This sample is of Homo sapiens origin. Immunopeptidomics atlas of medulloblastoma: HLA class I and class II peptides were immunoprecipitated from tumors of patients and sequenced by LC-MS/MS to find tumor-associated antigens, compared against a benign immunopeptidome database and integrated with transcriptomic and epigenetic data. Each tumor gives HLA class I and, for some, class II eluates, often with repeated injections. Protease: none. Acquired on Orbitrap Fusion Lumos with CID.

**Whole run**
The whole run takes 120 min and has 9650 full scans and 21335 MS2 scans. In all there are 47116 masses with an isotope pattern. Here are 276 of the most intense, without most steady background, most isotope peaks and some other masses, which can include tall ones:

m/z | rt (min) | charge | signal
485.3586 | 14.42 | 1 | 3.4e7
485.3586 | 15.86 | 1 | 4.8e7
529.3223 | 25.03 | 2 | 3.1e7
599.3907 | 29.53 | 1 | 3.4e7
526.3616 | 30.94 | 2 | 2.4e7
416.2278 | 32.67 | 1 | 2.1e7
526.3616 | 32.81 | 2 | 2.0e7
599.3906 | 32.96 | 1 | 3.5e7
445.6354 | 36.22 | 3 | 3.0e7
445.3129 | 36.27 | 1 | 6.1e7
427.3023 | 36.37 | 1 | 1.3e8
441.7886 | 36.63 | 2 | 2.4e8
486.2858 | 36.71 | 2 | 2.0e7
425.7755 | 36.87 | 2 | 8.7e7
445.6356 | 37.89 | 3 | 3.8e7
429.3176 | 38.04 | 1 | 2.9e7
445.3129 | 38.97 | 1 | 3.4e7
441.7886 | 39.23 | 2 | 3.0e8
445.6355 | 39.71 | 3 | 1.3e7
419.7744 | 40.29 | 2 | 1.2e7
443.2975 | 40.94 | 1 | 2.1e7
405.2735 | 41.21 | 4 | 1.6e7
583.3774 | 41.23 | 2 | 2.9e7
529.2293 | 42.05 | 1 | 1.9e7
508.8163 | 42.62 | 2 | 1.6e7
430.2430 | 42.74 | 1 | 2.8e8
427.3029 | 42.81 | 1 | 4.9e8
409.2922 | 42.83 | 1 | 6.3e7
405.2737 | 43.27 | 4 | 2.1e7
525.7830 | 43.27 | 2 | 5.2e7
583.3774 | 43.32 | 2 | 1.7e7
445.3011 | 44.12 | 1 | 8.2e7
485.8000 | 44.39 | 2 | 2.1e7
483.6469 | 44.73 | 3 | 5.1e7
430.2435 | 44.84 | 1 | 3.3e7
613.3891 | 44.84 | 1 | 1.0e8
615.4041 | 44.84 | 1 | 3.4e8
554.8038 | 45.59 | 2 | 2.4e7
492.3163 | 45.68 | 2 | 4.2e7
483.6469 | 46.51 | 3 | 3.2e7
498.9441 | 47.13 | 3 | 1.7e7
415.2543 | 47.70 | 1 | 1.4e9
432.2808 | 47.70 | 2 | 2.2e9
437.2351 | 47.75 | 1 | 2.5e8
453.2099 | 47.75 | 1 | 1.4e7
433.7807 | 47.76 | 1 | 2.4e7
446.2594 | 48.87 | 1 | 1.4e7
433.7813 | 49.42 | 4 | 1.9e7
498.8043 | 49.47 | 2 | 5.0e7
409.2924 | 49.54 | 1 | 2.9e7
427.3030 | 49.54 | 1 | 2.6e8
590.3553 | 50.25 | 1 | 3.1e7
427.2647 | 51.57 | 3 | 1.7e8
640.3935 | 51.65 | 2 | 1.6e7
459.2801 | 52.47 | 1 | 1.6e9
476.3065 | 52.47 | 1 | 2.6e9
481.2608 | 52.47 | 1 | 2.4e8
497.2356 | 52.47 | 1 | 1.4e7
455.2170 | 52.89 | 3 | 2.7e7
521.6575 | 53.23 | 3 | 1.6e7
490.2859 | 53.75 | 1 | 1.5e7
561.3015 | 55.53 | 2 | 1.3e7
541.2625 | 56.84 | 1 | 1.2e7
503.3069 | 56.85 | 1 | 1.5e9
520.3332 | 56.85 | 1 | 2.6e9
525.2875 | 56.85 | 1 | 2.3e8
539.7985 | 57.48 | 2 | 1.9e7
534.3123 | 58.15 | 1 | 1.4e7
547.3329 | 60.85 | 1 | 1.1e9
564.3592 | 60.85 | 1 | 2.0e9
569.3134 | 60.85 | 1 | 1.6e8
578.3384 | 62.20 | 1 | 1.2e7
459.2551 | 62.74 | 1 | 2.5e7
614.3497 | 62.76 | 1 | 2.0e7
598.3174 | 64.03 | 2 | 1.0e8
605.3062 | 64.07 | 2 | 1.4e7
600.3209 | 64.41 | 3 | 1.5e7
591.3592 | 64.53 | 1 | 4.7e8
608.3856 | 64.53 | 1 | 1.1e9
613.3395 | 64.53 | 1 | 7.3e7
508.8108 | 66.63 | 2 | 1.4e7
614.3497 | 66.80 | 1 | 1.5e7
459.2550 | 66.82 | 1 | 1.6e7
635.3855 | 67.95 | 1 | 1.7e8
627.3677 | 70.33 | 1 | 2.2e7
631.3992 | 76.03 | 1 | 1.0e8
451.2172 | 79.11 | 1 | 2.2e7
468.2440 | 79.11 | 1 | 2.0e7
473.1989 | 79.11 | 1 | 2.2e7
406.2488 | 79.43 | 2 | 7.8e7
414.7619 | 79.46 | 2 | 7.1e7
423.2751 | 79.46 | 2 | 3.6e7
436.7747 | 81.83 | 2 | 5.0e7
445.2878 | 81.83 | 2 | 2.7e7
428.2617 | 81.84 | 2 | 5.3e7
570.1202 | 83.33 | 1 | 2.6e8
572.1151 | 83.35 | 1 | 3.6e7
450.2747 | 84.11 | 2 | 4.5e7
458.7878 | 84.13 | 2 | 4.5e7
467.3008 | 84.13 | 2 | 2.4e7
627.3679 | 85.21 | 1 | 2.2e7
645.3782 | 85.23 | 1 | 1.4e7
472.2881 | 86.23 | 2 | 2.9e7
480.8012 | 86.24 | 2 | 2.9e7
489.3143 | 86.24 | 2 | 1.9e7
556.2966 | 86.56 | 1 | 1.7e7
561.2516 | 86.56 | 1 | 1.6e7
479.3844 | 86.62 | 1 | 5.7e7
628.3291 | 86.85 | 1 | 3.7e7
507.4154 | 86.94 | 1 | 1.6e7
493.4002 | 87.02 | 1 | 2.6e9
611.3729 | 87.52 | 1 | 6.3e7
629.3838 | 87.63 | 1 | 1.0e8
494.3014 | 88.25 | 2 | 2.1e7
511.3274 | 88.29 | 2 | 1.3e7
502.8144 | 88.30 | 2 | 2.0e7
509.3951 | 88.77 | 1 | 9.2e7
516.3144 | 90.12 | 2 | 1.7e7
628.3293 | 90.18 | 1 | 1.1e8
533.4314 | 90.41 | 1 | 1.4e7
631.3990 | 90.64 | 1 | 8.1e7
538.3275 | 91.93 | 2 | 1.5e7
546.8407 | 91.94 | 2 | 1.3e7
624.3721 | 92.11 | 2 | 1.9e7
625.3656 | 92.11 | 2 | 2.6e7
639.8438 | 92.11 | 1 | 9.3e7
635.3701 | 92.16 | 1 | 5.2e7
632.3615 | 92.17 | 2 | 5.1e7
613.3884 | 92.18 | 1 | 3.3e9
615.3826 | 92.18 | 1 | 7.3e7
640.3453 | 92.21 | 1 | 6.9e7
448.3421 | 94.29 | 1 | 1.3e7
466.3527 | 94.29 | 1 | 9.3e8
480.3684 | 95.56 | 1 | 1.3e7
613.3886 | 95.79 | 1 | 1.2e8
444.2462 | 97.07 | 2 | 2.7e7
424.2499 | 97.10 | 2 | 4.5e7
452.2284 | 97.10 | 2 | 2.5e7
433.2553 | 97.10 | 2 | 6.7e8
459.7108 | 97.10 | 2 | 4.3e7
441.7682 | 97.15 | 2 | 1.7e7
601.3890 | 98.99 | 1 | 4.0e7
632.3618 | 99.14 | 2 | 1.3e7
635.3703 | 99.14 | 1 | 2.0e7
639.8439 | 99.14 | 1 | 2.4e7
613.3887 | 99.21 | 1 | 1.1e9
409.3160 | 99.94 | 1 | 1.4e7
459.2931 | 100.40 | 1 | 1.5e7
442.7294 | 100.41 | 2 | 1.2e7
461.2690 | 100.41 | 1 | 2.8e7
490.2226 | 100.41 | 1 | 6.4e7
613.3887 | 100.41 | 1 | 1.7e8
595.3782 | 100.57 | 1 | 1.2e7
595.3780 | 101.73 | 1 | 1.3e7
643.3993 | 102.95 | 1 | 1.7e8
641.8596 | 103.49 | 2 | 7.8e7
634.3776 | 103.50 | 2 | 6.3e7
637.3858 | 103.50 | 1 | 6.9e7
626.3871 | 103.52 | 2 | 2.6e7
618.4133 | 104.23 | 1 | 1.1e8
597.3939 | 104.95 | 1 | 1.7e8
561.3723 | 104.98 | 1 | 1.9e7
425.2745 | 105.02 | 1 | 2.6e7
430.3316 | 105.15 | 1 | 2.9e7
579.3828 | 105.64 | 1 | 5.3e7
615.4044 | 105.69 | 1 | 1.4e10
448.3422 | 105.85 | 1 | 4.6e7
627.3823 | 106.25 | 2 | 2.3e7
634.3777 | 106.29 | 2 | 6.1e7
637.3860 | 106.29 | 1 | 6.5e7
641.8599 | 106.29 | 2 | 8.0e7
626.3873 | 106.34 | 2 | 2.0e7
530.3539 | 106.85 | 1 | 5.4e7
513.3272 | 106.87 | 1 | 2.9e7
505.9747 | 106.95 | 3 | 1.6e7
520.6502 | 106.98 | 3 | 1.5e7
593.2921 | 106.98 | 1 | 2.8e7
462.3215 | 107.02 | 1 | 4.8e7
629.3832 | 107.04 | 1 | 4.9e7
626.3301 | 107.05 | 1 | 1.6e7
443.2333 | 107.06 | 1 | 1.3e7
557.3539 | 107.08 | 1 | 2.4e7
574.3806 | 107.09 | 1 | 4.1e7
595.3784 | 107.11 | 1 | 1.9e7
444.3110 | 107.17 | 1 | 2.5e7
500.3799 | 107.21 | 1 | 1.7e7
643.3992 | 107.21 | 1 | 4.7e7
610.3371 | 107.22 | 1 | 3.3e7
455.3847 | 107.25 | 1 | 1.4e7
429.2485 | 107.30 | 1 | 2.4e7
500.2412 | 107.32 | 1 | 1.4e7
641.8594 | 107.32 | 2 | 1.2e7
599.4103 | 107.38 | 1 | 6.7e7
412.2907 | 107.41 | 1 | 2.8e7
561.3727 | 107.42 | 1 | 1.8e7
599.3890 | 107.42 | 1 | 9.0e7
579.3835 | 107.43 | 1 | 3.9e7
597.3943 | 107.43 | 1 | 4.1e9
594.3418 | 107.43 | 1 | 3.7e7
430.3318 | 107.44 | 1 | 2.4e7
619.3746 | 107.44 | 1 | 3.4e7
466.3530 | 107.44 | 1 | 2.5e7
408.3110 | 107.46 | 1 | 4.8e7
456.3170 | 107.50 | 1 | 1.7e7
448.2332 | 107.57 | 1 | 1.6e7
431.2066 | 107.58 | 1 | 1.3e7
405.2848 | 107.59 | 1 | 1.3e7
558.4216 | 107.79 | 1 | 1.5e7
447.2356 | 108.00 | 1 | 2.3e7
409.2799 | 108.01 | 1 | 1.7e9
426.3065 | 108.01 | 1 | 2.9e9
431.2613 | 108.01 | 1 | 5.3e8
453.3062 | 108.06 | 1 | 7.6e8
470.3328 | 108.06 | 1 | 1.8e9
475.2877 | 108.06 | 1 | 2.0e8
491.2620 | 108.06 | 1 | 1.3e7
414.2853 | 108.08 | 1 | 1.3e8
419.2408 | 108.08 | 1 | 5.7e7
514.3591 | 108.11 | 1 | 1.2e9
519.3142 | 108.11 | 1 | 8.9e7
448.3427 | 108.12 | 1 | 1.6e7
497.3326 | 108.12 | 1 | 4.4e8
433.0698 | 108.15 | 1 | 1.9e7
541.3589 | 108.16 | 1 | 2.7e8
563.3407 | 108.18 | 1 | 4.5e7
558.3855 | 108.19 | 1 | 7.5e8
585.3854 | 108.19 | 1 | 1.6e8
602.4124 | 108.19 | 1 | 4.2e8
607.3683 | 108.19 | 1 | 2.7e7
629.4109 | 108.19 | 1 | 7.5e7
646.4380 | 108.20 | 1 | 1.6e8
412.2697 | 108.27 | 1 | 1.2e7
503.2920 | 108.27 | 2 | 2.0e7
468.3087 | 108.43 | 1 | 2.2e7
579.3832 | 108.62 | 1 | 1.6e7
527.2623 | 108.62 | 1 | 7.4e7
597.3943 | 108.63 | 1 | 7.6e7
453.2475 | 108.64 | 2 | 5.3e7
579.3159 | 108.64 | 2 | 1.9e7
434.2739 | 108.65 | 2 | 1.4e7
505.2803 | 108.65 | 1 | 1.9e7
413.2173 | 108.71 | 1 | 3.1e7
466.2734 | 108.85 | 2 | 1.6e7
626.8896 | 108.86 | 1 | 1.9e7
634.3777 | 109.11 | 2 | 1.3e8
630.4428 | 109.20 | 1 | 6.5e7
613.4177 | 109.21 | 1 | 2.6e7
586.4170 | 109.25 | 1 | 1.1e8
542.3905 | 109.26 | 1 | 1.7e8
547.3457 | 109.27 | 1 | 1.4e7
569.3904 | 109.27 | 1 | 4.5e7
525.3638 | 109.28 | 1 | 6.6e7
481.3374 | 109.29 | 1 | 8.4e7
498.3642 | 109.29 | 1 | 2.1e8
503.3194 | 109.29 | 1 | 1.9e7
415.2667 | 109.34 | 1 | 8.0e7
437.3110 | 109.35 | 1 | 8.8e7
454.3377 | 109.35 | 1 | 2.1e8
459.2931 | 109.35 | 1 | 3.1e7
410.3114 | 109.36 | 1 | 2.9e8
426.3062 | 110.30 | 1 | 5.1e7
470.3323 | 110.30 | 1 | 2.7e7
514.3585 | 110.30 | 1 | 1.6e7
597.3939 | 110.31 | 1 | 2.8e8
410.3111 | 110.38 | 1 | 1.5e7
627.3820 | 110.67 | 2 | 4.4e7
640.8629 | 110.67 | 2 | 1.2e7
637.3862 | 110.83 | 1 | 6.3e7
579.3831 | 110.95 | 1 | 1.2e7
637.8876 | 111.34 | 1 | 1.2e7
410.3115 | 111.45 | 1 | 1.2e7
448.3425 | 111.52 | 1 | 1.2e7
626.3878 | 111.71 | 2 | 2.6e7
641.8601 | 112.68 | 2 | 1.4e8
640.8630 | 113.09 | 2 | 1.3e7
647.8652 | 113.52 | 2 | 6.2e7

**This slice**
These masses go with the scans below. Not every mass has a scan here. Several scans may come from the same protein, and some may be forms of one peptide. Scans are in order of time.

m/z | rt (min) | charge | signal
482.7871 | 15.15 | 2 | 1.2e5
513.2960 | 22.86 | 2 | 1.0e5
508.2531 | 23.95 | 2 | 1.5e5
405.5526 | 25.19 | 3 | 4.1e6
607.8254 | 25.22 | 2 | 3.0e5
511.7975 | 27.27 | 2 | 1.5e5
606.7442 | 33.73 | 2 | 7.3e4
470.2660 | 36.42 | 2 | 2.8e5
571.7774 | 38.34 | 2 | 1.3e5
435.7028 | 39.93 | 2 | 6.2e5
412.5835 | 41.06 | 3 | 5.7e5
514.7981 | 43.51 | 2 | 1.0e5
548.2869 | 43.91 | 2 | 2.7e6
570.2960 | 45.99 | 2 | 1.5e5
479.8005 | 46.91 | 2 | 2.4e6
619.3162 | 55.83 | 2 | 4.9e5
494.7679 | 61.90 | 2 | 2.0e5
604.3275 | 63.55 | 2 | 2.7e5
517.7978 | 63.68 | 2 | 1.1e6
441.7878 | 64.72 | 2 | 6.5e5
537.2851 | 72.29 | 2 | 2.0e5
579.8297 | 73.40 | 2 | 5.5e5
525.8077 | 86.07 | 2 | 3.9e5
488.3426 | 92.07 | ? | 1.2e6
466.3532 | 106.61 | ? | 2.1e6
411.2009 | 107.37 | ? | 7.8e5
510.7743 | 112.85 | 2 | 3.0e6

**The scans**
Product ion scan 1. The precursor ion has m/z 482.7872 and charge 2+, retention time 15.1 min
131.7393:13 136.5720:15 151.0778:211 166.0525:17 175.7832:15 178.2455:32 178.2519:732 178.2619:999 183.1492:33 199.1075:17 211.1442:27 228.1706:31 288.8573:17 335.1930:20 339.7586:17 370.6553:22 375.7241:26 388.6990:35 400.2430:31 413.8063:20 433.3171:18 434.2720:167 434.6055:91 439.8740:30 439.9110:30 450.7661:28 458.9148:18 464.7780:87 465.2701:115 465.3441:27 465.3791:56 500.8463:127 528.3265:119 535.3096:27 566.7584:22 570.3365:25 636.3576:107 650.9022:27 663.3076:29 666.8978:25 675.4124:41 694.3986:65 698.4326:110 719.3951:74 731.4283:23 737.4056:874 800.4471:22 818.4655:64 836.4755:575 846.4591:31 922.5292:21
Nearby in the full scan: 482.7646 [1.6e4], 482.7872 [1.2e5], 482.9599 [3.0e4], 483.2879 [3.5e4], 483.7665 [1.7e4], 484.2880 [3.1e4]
Explained peaks:
335.1930  y3
535.3096  y5
636.3576  y6
737.4056  y7
836.4755  y8
228.1706  b2
731.4283  b7
818.4655  b8
719.3951  y7-H2O
211.1442  b2-NH3
800.4471  b8-H2O
Peptide: KVTTSITSK (near certain)
Source protein: FYN-binding protein 1 (FYB1, O15117)

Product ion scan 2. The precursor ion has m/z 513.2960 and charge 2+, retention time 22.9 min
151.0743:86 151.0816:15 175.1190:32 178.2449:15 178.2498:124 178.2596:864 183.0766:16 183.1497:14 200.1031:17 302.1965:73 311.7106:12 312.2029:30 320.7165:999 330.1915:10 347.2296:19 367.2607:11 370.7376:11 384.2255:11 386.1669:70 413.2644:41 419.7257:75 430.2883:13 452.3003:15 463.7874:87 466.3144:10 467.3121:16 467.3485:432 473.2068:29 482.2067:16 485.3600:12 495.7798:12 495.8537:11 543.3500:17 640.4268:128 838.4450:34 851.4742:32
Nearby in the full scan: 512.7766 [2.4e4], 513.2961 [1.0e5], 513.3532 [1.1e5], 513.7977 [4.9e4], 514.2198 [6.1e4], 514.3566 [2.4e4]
Explained peaks:
175.1190  y1
430.2883  y3
640.4268  y5
320.7165  y5++
200.1031  b2
386.1669  b4
851.4742  b8
413.2644  y3-NH3
312.2029  y5-NH3++
183.0766  b2-NH3
466.3144  internal-PLVR
Peptide: AQADPLVRR (near certain)
Source protein: Caprin-1 (CAPRIN1, Q14444)

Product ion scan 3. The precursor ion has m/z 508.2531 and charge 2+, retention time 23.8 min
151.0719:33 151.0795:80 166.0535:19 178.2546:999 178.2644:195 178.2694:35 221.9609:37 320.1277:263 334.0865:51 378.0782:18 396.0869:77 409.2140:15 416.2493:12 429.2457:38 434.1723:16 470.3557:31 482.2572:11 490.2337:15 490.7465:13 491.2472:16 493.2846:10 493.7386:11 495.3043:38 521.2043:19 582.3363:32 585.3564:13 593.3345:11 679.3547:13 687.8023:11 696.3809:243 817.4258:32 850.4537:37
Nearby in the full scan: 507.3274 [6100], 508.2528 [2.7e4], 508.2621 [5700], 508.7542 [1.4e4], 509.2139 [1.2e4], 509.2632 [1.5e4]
Explained peaks:
166.0535  y1
320.1277  y3
434.1723  y4
521.2043  y5
495.3043  b5
582.3363  b6
696.3809  b7
850.4537  b9
679.3547  b7-NH3
Peptide: GRAPISNPGM(+15.99) (very likely)
Source protein: Replication protein A 32 kDa subunit (RPA2, P15927)

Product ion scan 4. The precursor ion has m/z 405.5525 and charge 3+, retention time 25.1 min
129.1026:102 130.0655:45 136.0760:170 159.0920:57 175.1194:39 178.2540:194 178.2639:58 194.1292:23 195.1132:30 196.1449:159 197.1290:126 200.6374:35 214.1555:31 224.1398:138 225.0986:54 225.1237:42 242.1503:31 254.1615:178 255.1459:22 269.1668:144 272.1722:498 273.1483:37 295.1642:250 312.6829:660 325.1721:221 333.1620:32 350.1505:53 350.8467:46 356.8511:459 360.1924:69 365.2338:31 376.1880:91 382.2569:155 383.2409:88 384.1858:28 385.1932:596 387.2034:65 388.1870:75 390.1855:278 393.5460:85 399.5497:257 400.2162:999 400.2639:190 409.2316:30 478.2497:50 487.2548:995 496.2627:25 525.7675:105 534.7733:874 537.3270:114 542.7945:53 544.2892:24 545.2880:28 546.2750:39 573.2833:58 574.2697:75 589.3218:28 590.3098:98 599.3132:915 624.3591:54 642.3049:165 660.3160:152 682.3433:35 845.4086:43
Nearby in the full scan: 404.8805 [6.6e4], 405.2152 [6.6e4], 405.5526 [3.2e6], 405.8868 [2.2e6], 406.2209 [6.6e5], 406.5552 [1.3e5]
Explained peaks:
400.2639  y3
200.6374  y3++
537.3270  y4
269.1668  y4++
624.3591  y5
312.6829  y5++
487.2548  y7++
325.1721  y7+++
242.1503  b2
534.7733  b8++
129.1026  y1-H2O
382.2569  y3-H2O
383.2409  y3-NH3
478.2497  y7-H2O++
224.1398  b2-H2O
225.1237  b2-NH3
387.2034  b3-H2O
388.1870  b3-NH3
573.2833  b4-H2O
574.2697  b4-NH3
660.3160  b5-H2O
525.7675  b8-H2O++
214.1555  a2
399.5497  p-H2O+++
225.0986  internal-SH
254.1615  internal-PR
350.1505  internal-YW
136.0760  imm Y
159.0920  imm W
Peptide: QLYWSHPRK (near certain)
Source protein: Small ribosomal subunit protein uS14 (RPS29, P62273)

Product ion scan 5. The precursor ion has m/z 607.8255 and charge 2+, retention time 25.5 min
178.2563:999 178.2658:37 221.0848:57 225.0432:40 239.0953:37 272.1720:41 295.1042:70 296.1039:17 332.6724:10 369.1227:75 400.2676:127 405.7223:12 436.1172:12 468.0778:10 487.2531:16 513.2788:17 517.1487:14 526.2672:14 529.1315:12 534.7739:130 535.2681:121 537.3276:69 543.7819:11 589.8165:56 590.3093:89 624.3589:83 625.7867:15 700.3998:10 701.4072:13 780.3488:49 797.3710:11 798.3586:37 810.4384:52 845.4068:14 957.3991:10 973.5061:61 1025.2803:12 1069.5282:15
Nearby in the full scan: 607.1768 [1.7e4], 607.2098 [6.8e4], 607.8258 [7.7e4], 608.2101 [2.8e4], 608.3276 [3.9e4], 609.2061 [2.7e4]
The same neutral mass as scan 4, at another charge and at about the same time. Recurring here: that scan's b8++, y3, y4, y5 and y7++.
Explained peaks:
400.2676  y3
537.3276  y4
624.3589  y5
810.4384  y6
405.7223  y6++
973.5061  y7
487.2531  y7++
534.7739  b8++
797.3710  b6-H2O
798.3586  b6-NH3
Peptide: QLYWSHPRK (near certain)
Source protein: Small ribosomal subunit protein uS14 (RPS29, P62273)

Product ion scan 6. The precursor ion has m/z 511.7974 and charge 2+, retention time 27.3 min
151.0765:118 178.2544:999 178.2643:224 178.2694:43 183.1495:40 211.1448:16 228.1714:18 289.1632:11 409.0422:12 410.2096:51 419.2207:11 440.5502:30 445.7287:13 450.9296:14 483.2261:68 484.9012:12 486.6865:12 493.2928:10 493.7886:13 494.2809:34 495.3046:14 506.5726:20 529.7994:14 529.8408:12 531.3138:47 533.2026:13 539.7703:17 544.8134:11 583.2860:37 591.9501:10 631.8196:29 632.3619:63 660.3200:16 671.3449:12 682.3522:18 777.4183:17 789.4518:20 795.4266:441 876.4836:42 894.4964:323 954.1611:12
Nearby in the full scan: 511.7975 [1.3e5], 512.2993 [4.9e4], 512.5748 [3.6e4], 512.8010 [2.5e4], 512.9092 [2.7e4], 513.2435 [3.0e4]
Explained peaks:
531.3138  y5
632.3619  y6
795.4266  y7
894.4964  y8
228.1714  b2
789.4518  b7
876.4836  b8
777.4183  y7-H2O
211.1448  b2-NH3
Peptide: KVYTPSISK (near certain)
Source protein: Threonylcarbamoyladenosine tRNA methylthiotransferase (CDKAL1, Q5VV42)

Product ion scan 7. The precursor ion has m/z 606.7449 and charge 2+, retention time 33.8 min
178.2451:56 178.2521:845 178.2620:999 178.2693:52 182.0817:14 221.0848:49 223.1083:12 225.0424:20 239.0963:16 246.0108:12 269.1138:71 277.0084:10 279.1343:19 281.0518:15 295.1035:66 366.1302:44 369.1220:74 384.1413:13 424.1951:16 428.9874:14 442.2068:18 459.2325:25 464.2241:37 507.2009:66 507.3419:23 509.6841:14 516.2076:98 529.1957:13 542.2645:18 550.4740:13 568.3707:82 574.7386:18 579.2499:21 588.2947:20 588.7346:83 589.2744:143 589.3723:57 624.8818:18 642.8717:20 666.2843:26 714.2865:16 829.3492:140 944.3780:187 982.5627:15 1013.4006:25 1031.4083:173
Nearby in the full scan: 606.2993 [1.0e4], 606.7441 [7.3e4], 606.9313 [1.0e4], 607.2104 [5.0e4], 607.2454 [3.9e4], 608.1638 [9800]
Explained peaks:
182.0817  y1
269.1138  y2
384.1413  y3
464.2241  b4
579.2499  b5
666.2843  b6
829.3492  b7
944.3780  b8
1031.4083  b9
516.2076  b9++
366.1302  y3-H2O
529.1957  y4-H2O
1013.4006  b9-H2O
507.2009  b9-H2O++
Peptide: GSYRDSYDSY (near certain)
Source protein: Cold-inducible RNA-binding protein (CIRBP, Q14011)

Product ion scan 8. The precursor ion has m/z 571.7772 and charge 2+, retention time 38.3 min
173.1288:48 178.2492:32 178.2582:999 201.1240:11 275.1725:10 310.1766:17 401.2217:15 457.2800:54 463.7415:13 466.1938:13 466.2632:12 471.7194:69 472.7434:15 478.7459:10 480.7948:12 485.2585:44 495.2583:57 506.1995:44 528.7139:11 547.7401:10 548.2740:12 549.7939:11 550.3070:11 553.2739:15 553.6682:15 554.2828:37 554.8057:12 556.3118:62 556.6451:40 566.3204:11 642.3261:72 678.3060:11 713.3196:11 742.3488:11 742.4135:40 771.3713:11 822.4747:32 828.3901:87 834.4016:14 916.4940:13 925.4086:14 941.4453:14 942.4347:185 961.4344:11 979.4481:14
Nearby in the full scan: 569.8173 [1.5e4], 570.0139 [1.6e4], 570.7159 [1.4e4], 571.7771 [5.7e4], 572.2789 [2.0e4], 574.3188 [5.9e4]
Explained peaks:
275.1725  y2
495.2583  y4
642.3261  y5
771.3713  y6
828.3901  y7
942.4347  y8
471.7194  y8++
201.1240  b2
925.4086  y8-NH3
173.1288  a2
Peptide: SLNGEFGYQK (near certain)
Source protein: Sorting nexin-29 (SNX29, Q8TEQ0)

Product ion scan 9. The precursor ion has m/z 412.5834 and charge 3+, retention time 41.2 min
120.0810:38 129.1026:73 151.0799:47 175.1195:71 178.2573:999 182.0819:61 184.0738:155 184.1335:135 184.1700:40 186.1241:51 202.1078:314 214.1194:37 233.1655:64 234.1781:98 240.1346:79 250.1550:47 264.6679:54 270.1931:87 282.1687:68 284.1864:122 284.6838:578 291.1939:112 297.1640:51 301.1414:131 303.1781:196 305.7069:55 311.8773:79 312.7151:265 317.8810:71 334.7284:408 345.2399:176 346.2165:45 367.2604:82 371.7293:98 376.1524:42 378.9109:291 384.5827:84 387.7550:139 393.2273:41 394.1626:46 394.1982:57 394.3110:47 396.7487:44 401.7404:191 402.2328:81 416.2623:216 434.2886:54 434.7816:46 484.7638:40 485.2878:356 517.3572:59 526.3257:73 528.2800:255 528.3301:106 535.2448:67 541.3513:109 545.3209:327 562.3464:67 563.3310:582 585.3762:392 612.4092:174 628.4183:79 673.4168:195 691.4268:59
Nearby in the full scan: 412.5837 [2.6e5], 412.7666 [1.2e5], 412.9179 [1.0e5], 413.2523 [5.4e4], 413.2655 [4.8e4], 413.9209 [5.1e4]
Explained peaks:
175.1195  y1
303.1781  y2
416.2623  y3
563.3310  y4
282.1687  y4++
691.4268  y5
346.2165  y5++
270.1931  b2
545.3209  b4
673.4168  b5
401.7404  b6-H2O++
402.2328  b6-NH3++
120.0810  imm F
Peptide: RIFQKFLQR (near certain)
Source protein: Unconventional myosin-Ie (MYO1E, Q12965)

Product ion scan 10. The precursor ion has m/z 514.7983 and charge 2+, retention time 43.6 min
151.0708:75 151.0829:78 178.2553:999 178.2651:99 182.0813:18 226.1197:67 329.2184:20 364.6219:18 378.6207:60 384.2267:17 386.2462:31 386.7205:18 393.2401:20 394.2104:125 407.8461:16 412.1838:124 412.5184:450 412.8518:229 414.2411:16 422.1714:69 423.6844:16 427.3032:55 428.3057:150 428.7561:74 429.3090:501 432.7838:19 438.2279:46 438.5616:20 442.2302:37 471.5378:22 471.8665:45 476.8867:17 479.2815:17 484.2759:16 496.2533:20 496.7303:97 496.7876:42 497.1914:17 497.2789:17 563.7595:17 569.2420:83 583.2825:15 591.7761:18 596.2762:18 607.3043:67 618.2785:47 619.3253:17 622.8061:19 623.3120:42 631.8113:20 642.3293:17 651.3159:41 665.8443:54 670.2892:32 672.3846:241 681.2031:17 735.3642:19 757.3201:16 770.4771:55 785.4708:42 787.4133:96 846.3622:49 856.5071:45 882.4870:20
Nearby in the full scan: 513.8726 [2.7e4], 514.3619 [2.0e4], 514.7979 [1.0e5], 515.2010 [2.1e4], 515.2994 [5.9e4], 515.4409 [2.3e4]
Explained peaks:
672.3846  y6
785.4708  y7
393.2401  y7++
856.5071  y8
428.7561  y8++
479.2815  y9++
414.2411  b5
882.4870  b9
226.1197  b3-H2O
Peptide: ATALGFLAHK (very likely)
Source protein: Amine oxidase [flavin-containing] B (MAOB, P27338)

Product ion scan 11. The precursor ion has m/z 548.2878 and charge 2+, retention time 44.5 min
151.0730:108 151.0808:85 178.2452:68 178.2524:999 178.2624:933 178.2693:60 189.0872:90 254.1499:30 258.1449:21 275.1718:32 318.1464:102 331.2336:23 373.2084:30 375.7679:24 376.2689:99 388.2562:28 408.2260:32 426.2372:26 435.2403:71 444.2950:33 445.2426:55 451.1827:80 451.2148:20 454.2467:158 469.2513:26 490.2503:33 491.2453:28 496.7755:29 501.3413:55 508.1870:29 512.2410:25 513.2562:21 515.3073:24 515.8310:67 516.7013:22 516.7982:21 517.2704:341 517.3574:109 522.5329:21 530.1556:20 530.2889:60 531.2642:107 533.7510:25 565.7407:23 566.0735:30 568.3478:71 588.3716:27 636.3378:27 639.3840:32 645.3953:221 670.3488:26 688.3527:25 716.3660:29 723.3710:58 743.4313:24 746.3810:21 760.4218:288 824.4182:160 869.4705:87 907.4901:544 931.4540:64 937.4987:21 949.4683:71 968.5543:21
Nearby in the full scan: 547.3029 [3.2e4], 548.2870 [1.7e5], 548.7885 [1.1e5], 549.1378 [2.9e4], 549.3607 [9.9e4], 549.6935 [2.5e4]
Explained peaks:
275.1718  y2
388.2562  y3
501.3413  y4
588.3716  y5
645.3953  y6
760.4218  y7
907.4901  y8
454.2467  y8++
189.0872  b2
451.1827  b4
949.4683  b9
258.1449  y2-NH3
445.2426  y8-H2O++
318.1464  b3-H2O
931.4540  b9-H2O
Peptide: TSFDGSLIQK (near certain)
Source protein: Transcriptional regulator Kaiso (ZBTB33, Q86T24)

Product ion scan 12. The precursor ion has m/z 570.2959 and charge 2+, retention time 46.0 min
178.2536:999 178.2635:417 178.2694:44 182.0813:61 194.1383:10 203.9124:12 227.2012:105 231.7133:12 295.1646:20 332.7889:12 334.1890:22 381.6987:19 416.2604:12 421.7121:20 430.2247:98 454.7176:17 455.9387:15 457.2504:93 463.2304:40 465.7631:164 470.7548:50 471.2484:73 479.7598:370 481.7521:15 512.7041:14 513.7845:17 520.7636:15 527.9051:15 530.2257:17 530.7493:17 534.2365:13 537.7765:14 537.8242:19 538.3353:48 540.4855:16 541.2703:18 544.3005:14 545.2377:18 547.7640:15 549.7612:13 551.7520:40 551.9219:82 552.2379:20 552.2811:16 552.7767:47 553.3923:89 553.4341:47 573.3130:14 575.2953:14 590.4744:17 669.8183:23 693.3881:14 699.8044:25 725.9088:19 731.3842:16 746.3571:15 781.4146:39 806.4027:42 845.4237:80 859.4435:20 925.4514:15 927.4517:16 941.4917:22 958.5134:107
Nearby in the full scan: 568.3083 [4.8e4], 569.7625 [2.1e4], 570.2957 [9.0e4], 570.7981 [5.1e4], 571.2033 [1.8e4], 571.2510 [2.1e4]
Explained peaks:
182.0813  y1
295.1646  y2
806.4027  y8
520.7636  y10++
334.1890  b3
575.2953  b6
731.3842  b8
845.4237  b9
958.5134  b10
479.7598  b10++
925.4514  y9-H2O
463.2304  y9-H2O++
941.4917  b10-NH3
470.7548  b10-H2O++
471.2484  b10-NH3++
Peptide: VPHPGSVGNLY (near certain)
Source protein: Unconventional myosin-X (MYO10, Q9HD67)

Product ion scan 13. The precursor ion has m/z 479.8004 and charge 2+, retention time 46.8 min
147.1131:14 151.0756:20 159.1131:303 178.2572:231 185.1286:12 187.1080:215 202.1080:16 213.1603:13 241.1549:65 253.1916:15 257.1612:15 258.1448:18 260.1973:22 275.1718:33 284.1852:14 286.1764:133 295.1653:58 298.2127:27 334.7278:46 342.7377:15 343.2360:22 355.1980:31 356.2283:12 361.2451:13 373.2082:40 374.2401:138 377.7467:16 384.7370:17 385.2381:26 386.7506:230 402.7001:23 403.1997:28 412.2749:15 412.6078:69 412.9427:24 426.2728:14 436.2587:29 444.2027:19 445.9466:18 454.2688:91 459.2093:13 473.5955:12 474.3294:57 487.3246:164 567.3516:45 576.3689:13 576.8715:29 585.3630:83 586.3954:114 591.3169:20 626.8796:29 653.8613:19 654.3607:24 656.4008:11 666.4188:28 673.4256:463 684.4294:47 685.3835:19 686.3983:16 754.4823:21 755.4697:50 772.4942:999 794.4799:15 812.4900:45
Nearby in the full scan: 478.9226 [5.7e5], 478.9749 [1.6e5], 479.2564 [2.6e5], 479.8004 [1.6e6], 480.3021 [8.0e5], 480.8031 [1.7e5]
Explained peaks:
147.1131  y1
260.1973  y2
374.2401  y3
586.3954  y5
673.4256  y6
286.1764  b3
373.2082  b4
585.3630  b6
812.4900  b8
356.2283  y3-H2O
656.4008  y6-NH3
355.1980  b4-H2O
567.3516  b6-H2O
794.4799  b8-H2O
Peptide: TIASLVNLK (very likely); else TIASVLNLK (long shot)
Source protein: Leucine-rich repeat-containing protein 7 (LRRC7, Q96NW7)

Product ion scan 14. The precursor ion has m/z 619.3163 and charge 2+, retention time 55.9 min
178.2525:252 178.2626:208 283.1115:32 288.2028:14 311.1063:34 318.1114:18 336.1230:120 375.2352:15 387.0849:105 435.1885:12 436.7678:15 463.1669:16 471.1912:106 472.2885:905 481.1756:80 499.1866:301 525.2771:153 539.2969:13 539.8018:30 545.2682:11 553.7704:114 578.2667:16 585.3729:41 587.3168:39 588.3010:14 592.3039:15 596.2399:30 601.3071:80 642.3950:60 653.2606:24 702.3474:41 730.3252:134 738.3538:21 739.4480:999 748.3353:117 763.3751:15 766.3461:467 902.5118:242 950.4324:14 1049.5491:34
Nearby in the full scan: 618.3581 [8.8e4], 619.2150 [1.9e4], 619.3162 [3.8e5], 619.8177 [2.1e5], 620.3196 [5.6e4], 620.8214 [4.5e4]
Explained peaks:
288.2028  y2
375.2352  y3
472.2885  y4
585.3729  y5
642.3950  y6
739.4480  y7
902.5118  y8
1049.5491  y9
525.2771  y9++
336.1230  b3
499.1866  b4
596.2399  b5
653.2606  b6
766.3461  b7
950.4324  b9
553.7704  b10++
318.1114  b3-H2O
435.1885  b4-CH4SO
481.1756  b4-H2O
702.3474  b7-CH4SO
748.3353  b7-H2O
471.1912  a4
738.3538  a7
587.3168  p-CH4SO++
283.1115  internal-M(+15.99)Y-CO
311.1063  internal-M(+15.99)Y
Peptide: STM(+15.99)YPGLPSRL (near certain)
Source protein: Actin-related protein 2 (ACTR2, P61160)

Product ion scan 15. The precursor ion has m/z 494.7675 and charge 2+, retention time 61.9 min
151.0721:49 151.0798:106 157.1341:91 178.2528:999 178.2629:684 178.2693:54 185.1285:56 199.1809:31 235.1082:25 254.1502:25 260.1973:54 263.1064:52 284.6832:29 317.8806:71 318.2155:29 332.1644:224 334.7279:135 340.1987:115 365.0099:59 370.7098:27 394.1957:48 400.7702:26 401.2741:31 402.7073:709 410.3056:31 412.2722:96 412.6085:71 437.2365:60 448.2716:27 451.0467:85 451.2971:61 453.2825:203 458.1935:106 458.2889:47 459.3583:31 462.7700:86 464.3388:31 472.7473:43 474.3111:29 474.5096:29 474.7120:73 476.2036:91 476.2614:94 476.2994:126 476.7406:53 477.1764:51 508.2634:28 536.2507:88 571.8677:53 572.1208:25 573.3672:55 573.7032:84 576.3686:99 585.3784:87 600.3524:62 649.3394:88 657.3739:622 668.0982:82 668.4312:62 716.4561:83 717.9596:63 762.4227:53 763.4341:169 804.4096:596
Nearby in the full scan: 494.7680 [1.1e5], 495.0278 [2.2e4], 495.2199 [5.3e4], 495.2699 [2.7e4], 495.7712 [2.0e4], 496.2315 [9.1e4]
Explained peaks:
340.1987  y3
453.2825  y4
600.3524  y5
657.3739  y6
804.4096  y7
402.7073  y7++
185.1285  b2
332.1644  b3
536.2507  b5
649.3394  b6
762.4227  b7
370.7098  y7-CH4SO++
157.1341  a2
508.2634  a5
462.7700  p-CH4SO++
Peptide: AIM(+15.99)GFILAH (near certain)
Source protein: Amine oxidase [flavin-containing] B (MAOB, P27338)

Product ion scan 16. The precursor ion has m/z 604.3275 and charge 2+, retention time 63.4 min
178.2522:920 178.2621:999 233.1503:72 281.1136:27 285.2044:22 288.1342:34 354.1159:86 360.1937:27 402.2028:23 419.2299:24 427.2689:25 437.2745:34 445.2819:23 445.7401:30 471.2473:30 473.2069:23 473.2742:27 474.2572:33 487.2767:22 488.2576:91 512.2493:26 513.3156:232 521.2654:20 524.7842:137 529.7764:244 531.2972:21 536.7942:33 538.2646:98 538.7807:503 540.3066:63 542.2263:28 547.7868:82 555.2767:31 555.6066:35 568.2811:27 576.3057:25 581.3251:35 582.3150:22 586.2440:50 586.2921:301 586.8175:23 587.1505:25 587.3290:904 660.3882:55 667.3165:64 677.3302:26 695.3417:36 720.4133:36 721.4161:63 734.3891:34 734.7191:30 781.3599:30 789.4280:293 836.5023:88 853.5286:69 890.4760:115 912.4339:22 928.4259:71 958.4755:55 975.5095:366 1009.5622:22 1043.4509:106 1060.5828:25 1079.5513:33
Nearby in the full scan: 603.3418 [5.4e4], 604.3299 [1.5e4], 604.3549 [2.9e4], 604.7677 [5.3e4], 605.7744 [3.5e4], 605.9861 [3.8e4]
Explained peaks:
233.1503  y2
419.2299  y3
695.3417  y5
1079.5513  y8
285.2044  b2
513.3156  b4
660.3882  b5
789.4280  b6
975.5095  b7
488.2576  b7++
538.7807  b8++
677.3302  y5-H2O
958.4755  b7-NH3
529.7764  b8-H2O++
Peptide: KRLDFEWTL (near certain)
Source protein: Polyunsaturated fatty acid lipoxygenase ALOX12 (ALOX12, P18054)

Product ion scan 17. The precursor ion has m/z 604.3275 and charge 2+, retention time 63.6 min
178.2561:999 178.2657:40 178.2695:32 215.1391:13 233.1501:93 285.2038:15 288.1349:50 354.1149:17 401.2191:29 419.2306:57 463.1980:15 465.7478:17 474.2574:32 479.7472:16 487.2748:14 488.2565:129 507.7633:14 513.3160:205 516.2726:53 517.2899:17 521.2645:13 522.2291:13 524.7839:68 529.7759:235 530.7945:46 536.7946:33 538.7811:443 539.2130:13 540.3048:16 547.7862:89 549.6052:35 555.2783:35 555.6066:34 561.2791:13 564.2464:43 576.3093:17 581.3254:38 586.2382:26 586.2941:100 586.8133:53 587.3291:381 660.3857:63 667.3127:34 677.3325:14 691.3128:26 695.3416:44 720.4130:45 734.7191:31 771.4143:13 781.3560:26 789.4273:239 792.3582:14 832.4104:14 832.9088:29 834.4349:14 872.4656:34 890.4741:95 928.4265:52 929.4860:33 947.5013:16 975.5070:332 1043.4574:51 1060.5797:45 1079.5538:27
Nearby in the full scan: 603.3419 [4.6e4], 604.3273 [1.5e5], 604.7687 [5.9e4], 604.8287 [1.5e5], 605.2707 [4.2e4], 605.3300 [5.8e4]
The same precursor as scan 16 and at about the same time. The peaks in common include that scan's b6, b7, b7++, b8++, y2, y3, y5 and y8.
Explained peaks:
233.1501  y2
419.2306  y3
695.3416  y5
1079.5538  y8
285.2038  b2
513.3160  b4
660.3857  b5
789.4273  b6
975.5070  b7
488.2565  b7++
538.7811  b8++
215.1391  y2-H2O
401.2191  y3-H2O
677.3325  y5-H2O
792.3582  y6-H2O
771.4143  b6-H2O
479.7472  b7-NH3++
529.7759  b8-H2O++
288.1349  internal-WT
463.1980  internal-FEW
564.2464  internal-FEWT
Peptide: KRLDFEWTL (near certain)
Source protein: Polyunsaturated fatty acid lipoxygenase ALOX12 (ALOX12, P18054)

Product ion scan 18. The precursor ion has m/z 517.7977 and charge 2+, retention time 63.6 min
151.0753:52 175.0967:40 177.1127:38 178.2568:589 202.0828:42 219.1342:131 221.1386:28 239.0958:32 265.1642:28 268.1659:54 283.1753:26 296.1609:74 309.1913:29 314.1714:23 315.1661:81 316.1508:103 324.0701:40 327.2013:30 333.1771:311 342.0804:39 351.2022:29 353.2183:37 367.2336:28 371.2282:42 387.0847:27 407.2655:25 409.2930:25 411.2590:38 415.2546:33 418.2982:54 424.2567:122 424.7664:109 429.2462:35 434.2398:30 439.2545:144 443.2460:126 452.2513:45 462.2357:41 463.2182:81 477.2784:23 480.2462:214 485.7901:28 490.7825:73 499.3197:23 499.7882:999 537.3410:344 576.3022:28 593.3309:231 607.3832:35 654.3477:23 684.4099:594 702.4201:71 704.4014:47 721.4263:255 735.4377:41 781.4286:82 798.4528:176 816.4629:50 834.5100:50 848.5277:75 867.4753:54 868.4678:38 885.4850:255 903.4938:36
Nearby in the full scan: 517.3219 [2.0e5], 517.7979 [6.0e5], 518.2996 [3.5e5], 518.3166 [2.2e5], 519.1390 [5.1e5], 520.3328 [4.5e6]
Explained peaks:
219.1342  y2
333.1771  y3
480.2462  y4
593.3309  y5
721.4263  y6
834.5100  y7
314.1714  b3
702.4201  b6
816.4629  b7
903.4938  b8
452.2513  b8++
315.1661  y3-H2O
316.1508  y3-NH3
462.2357  y4-H2O
463.2182  y4-NH3
576.3022  y5-NH3
704.4014  y6-NH3
296.1609  b3-H2O
424.2567  b4-H2O
537.3410  b5-H2O
684.4099  b6-H2O
798.4528  b7-H2O
885.4850  b8-H2O
443.2460  b8-H2O++
202.0828  internal-NS
Peptide: EAIKIFNSL (near certain)
Source protein: Unconventional myosin-X (MYO10, Q9HD67)

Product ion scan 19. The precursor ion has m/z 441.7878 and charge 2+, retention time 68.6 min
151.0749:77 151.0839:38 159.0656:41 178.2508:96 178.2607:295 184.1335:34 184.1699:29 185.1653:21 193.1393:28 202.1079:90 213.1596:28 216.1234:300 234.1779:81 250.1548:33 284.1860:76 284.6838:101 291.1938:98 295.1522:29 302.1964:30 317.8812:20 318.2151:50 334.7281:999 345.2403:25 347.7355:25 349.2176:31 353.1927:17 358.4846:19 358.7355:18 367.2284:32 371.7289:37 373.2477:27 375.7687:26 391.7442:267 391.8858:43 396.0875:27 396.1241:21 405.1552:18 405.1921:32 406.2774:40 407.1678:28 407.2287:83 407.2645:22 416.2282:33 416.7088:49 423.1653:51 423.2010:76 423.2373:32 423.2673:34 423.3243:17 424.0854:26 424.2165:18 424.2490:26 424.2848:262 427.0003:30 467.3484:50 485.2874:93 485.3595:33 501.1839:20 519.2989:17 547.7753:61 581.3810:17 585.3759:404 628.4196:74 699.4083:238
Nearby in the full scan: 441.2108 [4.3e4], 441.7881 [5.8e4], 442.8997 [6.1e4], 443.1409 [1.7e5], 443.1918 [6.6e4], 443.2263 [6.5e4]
Explained peaks: no assignments
Peptide: no reliable match

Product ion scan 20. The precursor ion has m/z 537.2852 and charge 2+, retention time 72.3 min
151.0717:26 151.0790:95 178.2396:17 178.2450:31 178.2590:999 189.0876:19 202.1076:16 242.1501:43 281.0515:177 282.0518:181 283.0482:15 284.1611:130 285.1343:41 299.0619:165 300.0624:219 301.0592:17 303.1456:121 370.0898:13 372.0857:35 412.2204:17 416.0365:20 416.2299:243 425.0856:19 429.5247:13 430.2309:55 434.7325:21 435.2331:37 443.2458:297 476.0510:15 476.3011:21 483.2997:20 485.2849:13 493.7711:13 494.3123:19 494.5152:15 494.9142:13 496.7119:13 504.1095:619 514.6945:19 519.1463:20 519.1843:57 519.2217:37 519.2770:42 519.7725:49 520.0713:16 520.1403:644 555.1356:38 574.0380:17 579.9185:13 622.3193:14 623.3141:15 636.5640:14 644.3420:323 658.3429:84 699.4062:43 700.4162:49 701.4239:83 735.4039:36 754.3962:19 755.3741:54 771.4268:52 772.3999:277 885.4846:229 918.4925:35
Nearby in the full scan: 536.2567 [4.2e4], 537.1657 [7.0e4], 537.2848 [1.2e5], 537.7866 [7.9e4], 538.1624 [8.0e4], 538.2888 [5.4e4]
Explained peaks:
303.1456  y2
416.2299  y3
644.3420  y5
772.3999  y6
885.4846  y7
443.2458  y7++
493.7711  y8++
189.0876  b2
430.2309  b4
658.3429  b6
771.4268  b7
918.4925  b8
285.1343  y2-H2O
755.3741  y6-NH3
434.7325  y7-NH3++
284.1611  b3-H2O
412.2204  b4-H2O
754.3962  b7-NH3
Peptide: STLQDLLFH (near certain)
Source protein: C-terminal-binding protein 1 (CTBP1, Q13363)

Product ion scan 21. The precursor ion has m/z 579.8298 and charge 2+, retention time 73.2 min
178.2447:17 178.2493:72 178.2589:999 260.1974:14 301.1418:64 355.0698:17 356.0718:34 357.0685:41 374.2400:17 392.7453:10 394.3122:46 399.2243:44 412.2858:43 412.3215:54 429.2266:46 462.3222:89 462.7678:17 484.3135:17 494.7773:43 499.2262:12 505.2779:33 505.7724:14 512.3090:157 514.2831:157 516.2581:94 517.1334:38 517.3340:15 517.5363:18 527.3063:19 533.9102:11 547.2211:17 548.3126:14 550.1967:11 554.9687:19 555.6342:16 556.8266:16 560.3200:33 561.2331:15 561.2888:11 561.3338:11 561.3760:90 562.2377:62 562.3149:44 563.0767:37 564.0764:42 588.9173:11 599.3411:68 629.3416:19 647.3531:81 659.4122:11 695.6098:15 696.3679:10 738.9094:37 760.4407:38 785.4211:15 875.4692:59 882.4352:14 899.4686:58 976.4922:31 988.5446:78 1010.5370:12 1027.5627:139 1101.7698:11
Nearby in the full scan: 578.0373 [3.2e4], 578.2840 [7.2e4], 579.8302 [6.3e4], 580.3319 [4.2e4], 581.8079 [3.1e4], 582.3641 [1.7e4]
Explained peaks:
260.1974  y2
374.2400  y3
560.3200  y4
647.3531  y5
760.4407  y6
875.4692  y7
988.5446  y8
494.7773  y8++
399.2243  b4
512.3090  b5
599.3411  b6
785.4211  b7
899.4686  b8
1027.5627  b9
514.2831  b9++
629.3416  y5-H2O
429.2266  y7-H2O++
882.4352  b8-NH3
1010.5370  b9-NH3
505.2779  b9-H2O++
505.7724  b9-NH3++
484.3135  a5
516.2581  internal-SWNK
Peptide: AVLDLSWNKL (near certain)
Source protein: Periodic tryptophan protein 1 homolog (PWP1, Q13610)

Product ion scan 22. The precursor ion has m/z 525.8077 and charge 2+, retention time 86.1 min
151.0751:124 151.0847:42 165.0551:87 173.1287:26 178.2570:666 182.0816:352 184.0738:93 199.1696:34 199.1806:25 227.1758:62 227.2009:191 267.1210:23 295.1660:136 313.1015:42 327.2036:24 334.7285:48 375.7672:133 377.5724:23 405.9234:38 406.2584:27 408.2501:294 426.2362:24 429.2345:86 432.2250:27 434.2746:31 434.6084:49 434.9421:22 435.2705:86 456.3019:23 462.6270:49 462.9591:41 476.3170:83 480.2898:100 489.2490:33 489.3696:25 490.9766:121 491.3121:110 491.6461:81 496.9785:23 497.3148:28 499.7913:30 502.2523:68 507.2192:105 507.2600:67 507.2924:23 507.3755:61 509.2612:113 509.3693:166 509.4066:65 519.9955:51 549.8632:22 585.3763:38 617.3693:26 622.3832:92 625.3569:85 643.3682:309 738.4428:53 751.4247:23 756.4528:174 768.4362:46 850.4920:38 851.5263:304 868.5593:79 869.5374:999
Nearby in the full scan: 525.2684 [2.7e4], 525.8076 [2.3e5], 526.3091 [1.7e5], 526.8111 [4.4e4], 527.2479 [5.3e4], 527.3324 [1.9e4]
Explained peaks:
182.0816  y1
295.1660  y2
408.2501  y3
622.3832  y5
751.4247  y6
850.4920  y7
429.2345  b4
643.3682  b6
756.4528  b7
869.5374  b8
625.3569  b6-H2O
738.4428  b7-H2O
851.5263  b8-H2O
173.1287  a2
199.1806  internal-IL-CO
227.1758  internal-IL
Peptide: SIVETILIY (near certain)
Source protein: Mitogen-activated protein kinase kinase kinase 5 (MAP3K5, Q99683)

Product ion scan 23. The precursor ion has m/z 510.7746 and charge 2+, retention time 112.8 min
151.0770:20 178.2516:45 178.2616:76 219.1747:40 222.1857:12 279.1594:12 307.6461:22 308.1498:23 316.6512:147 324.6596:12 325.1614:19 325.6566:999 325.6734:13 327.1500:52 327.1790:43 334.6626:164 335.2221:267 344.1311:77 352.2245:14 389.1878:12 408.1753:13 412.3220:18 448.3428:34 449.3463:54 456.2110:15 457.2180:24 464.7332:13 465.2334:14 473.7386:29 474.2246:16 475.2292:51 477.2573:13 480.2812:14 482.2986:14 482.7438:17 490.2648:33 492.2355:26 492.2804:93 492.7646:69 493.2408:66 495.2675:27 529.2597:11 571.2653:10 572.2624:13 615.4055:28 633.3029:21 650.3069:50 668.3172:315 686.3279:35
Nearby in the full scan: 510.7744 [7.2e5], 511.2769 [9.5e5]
Explained peaks: no assignments
Peptide: no peptide assigned

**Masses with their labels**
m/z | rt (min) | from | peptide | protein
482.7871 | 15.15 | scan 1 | KVTTSITSK | FYB1
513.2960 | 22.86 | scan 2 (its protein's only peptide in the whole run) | AQADPLVRR | CAPRIN1 (rests on one peptide)
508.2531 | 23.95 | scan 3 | GRAPISNPGM(+15.99) | RPA2
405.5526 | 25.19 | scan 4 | QLYWSHPRK | RPS29
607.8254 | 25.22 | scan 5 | QLYWSHPRK | RPS29
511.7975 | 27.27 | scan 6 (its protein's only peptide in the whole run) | KVYTPSISK | CDKAL1 (rests on one peptide)
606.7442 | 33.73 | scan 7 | GSYRDSYDSY | CIRBP
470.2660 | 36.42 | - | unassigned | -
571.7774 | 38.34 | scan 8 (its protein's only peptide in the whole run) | SLNGEFGYQK | SNX29 (rests on one peptide)
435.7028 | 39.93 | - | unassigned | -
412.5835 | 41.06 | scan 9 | RIFQKFLQR | MYO1E
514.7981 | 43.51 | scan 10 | ATALGFLAHK | MAOB
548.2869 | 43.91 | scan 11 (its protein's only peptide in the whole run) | TSFDGSLIQK | ZBTB33 (rests on one peptide)
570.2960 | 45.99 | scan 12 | VPHPGSVGNLY | MYO10
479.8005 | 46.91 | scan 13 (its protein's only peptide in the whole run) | TIASLVNLK | LRRC7 (rests on one peptide)
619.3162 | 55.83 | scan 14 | STM(+15.99)YPGLPSRL | ACTR2
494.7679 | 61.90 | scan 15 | AIM(+15.99)GFILAH | MAOB
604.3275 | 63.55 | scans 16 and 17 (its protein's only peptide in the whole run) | KRLDFEWTL | ALOX12 (rests on one peptide)
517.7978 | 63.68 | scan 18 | EAIKIFNSL | MYO10
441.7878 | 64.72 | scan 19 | unassigned | -
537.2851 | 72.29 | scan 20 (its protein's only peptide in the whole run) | STLQDLLFH | CTBP1 (rests on one peptide)
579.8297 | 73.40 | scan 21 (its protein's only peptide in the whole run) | AVLDLSWNKL | PWP1 (rests on one peptide)
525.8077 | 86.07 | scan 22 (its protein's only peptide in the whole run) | SIVETILIY | MAP3K5 (rests on one peptide)
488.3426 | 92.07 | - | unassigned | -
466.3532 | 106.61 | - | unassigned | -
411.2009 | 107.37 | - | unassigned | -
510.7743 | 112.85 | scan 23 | unassigned | -

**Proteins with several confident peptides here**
- Scans 10 and 15: 2 peptides of Amine oxidase [flavin-containing] B (MAOB, P27338). These scans cover residues 339-347 and 504-513 of its 520 residues.
- Scans 12 and 18: 2 peptides of Unconventional myosin-X (MYO10, Q9HD67). These scans cover residues 1568-1576 and 1617-1627 of its 2058 residues.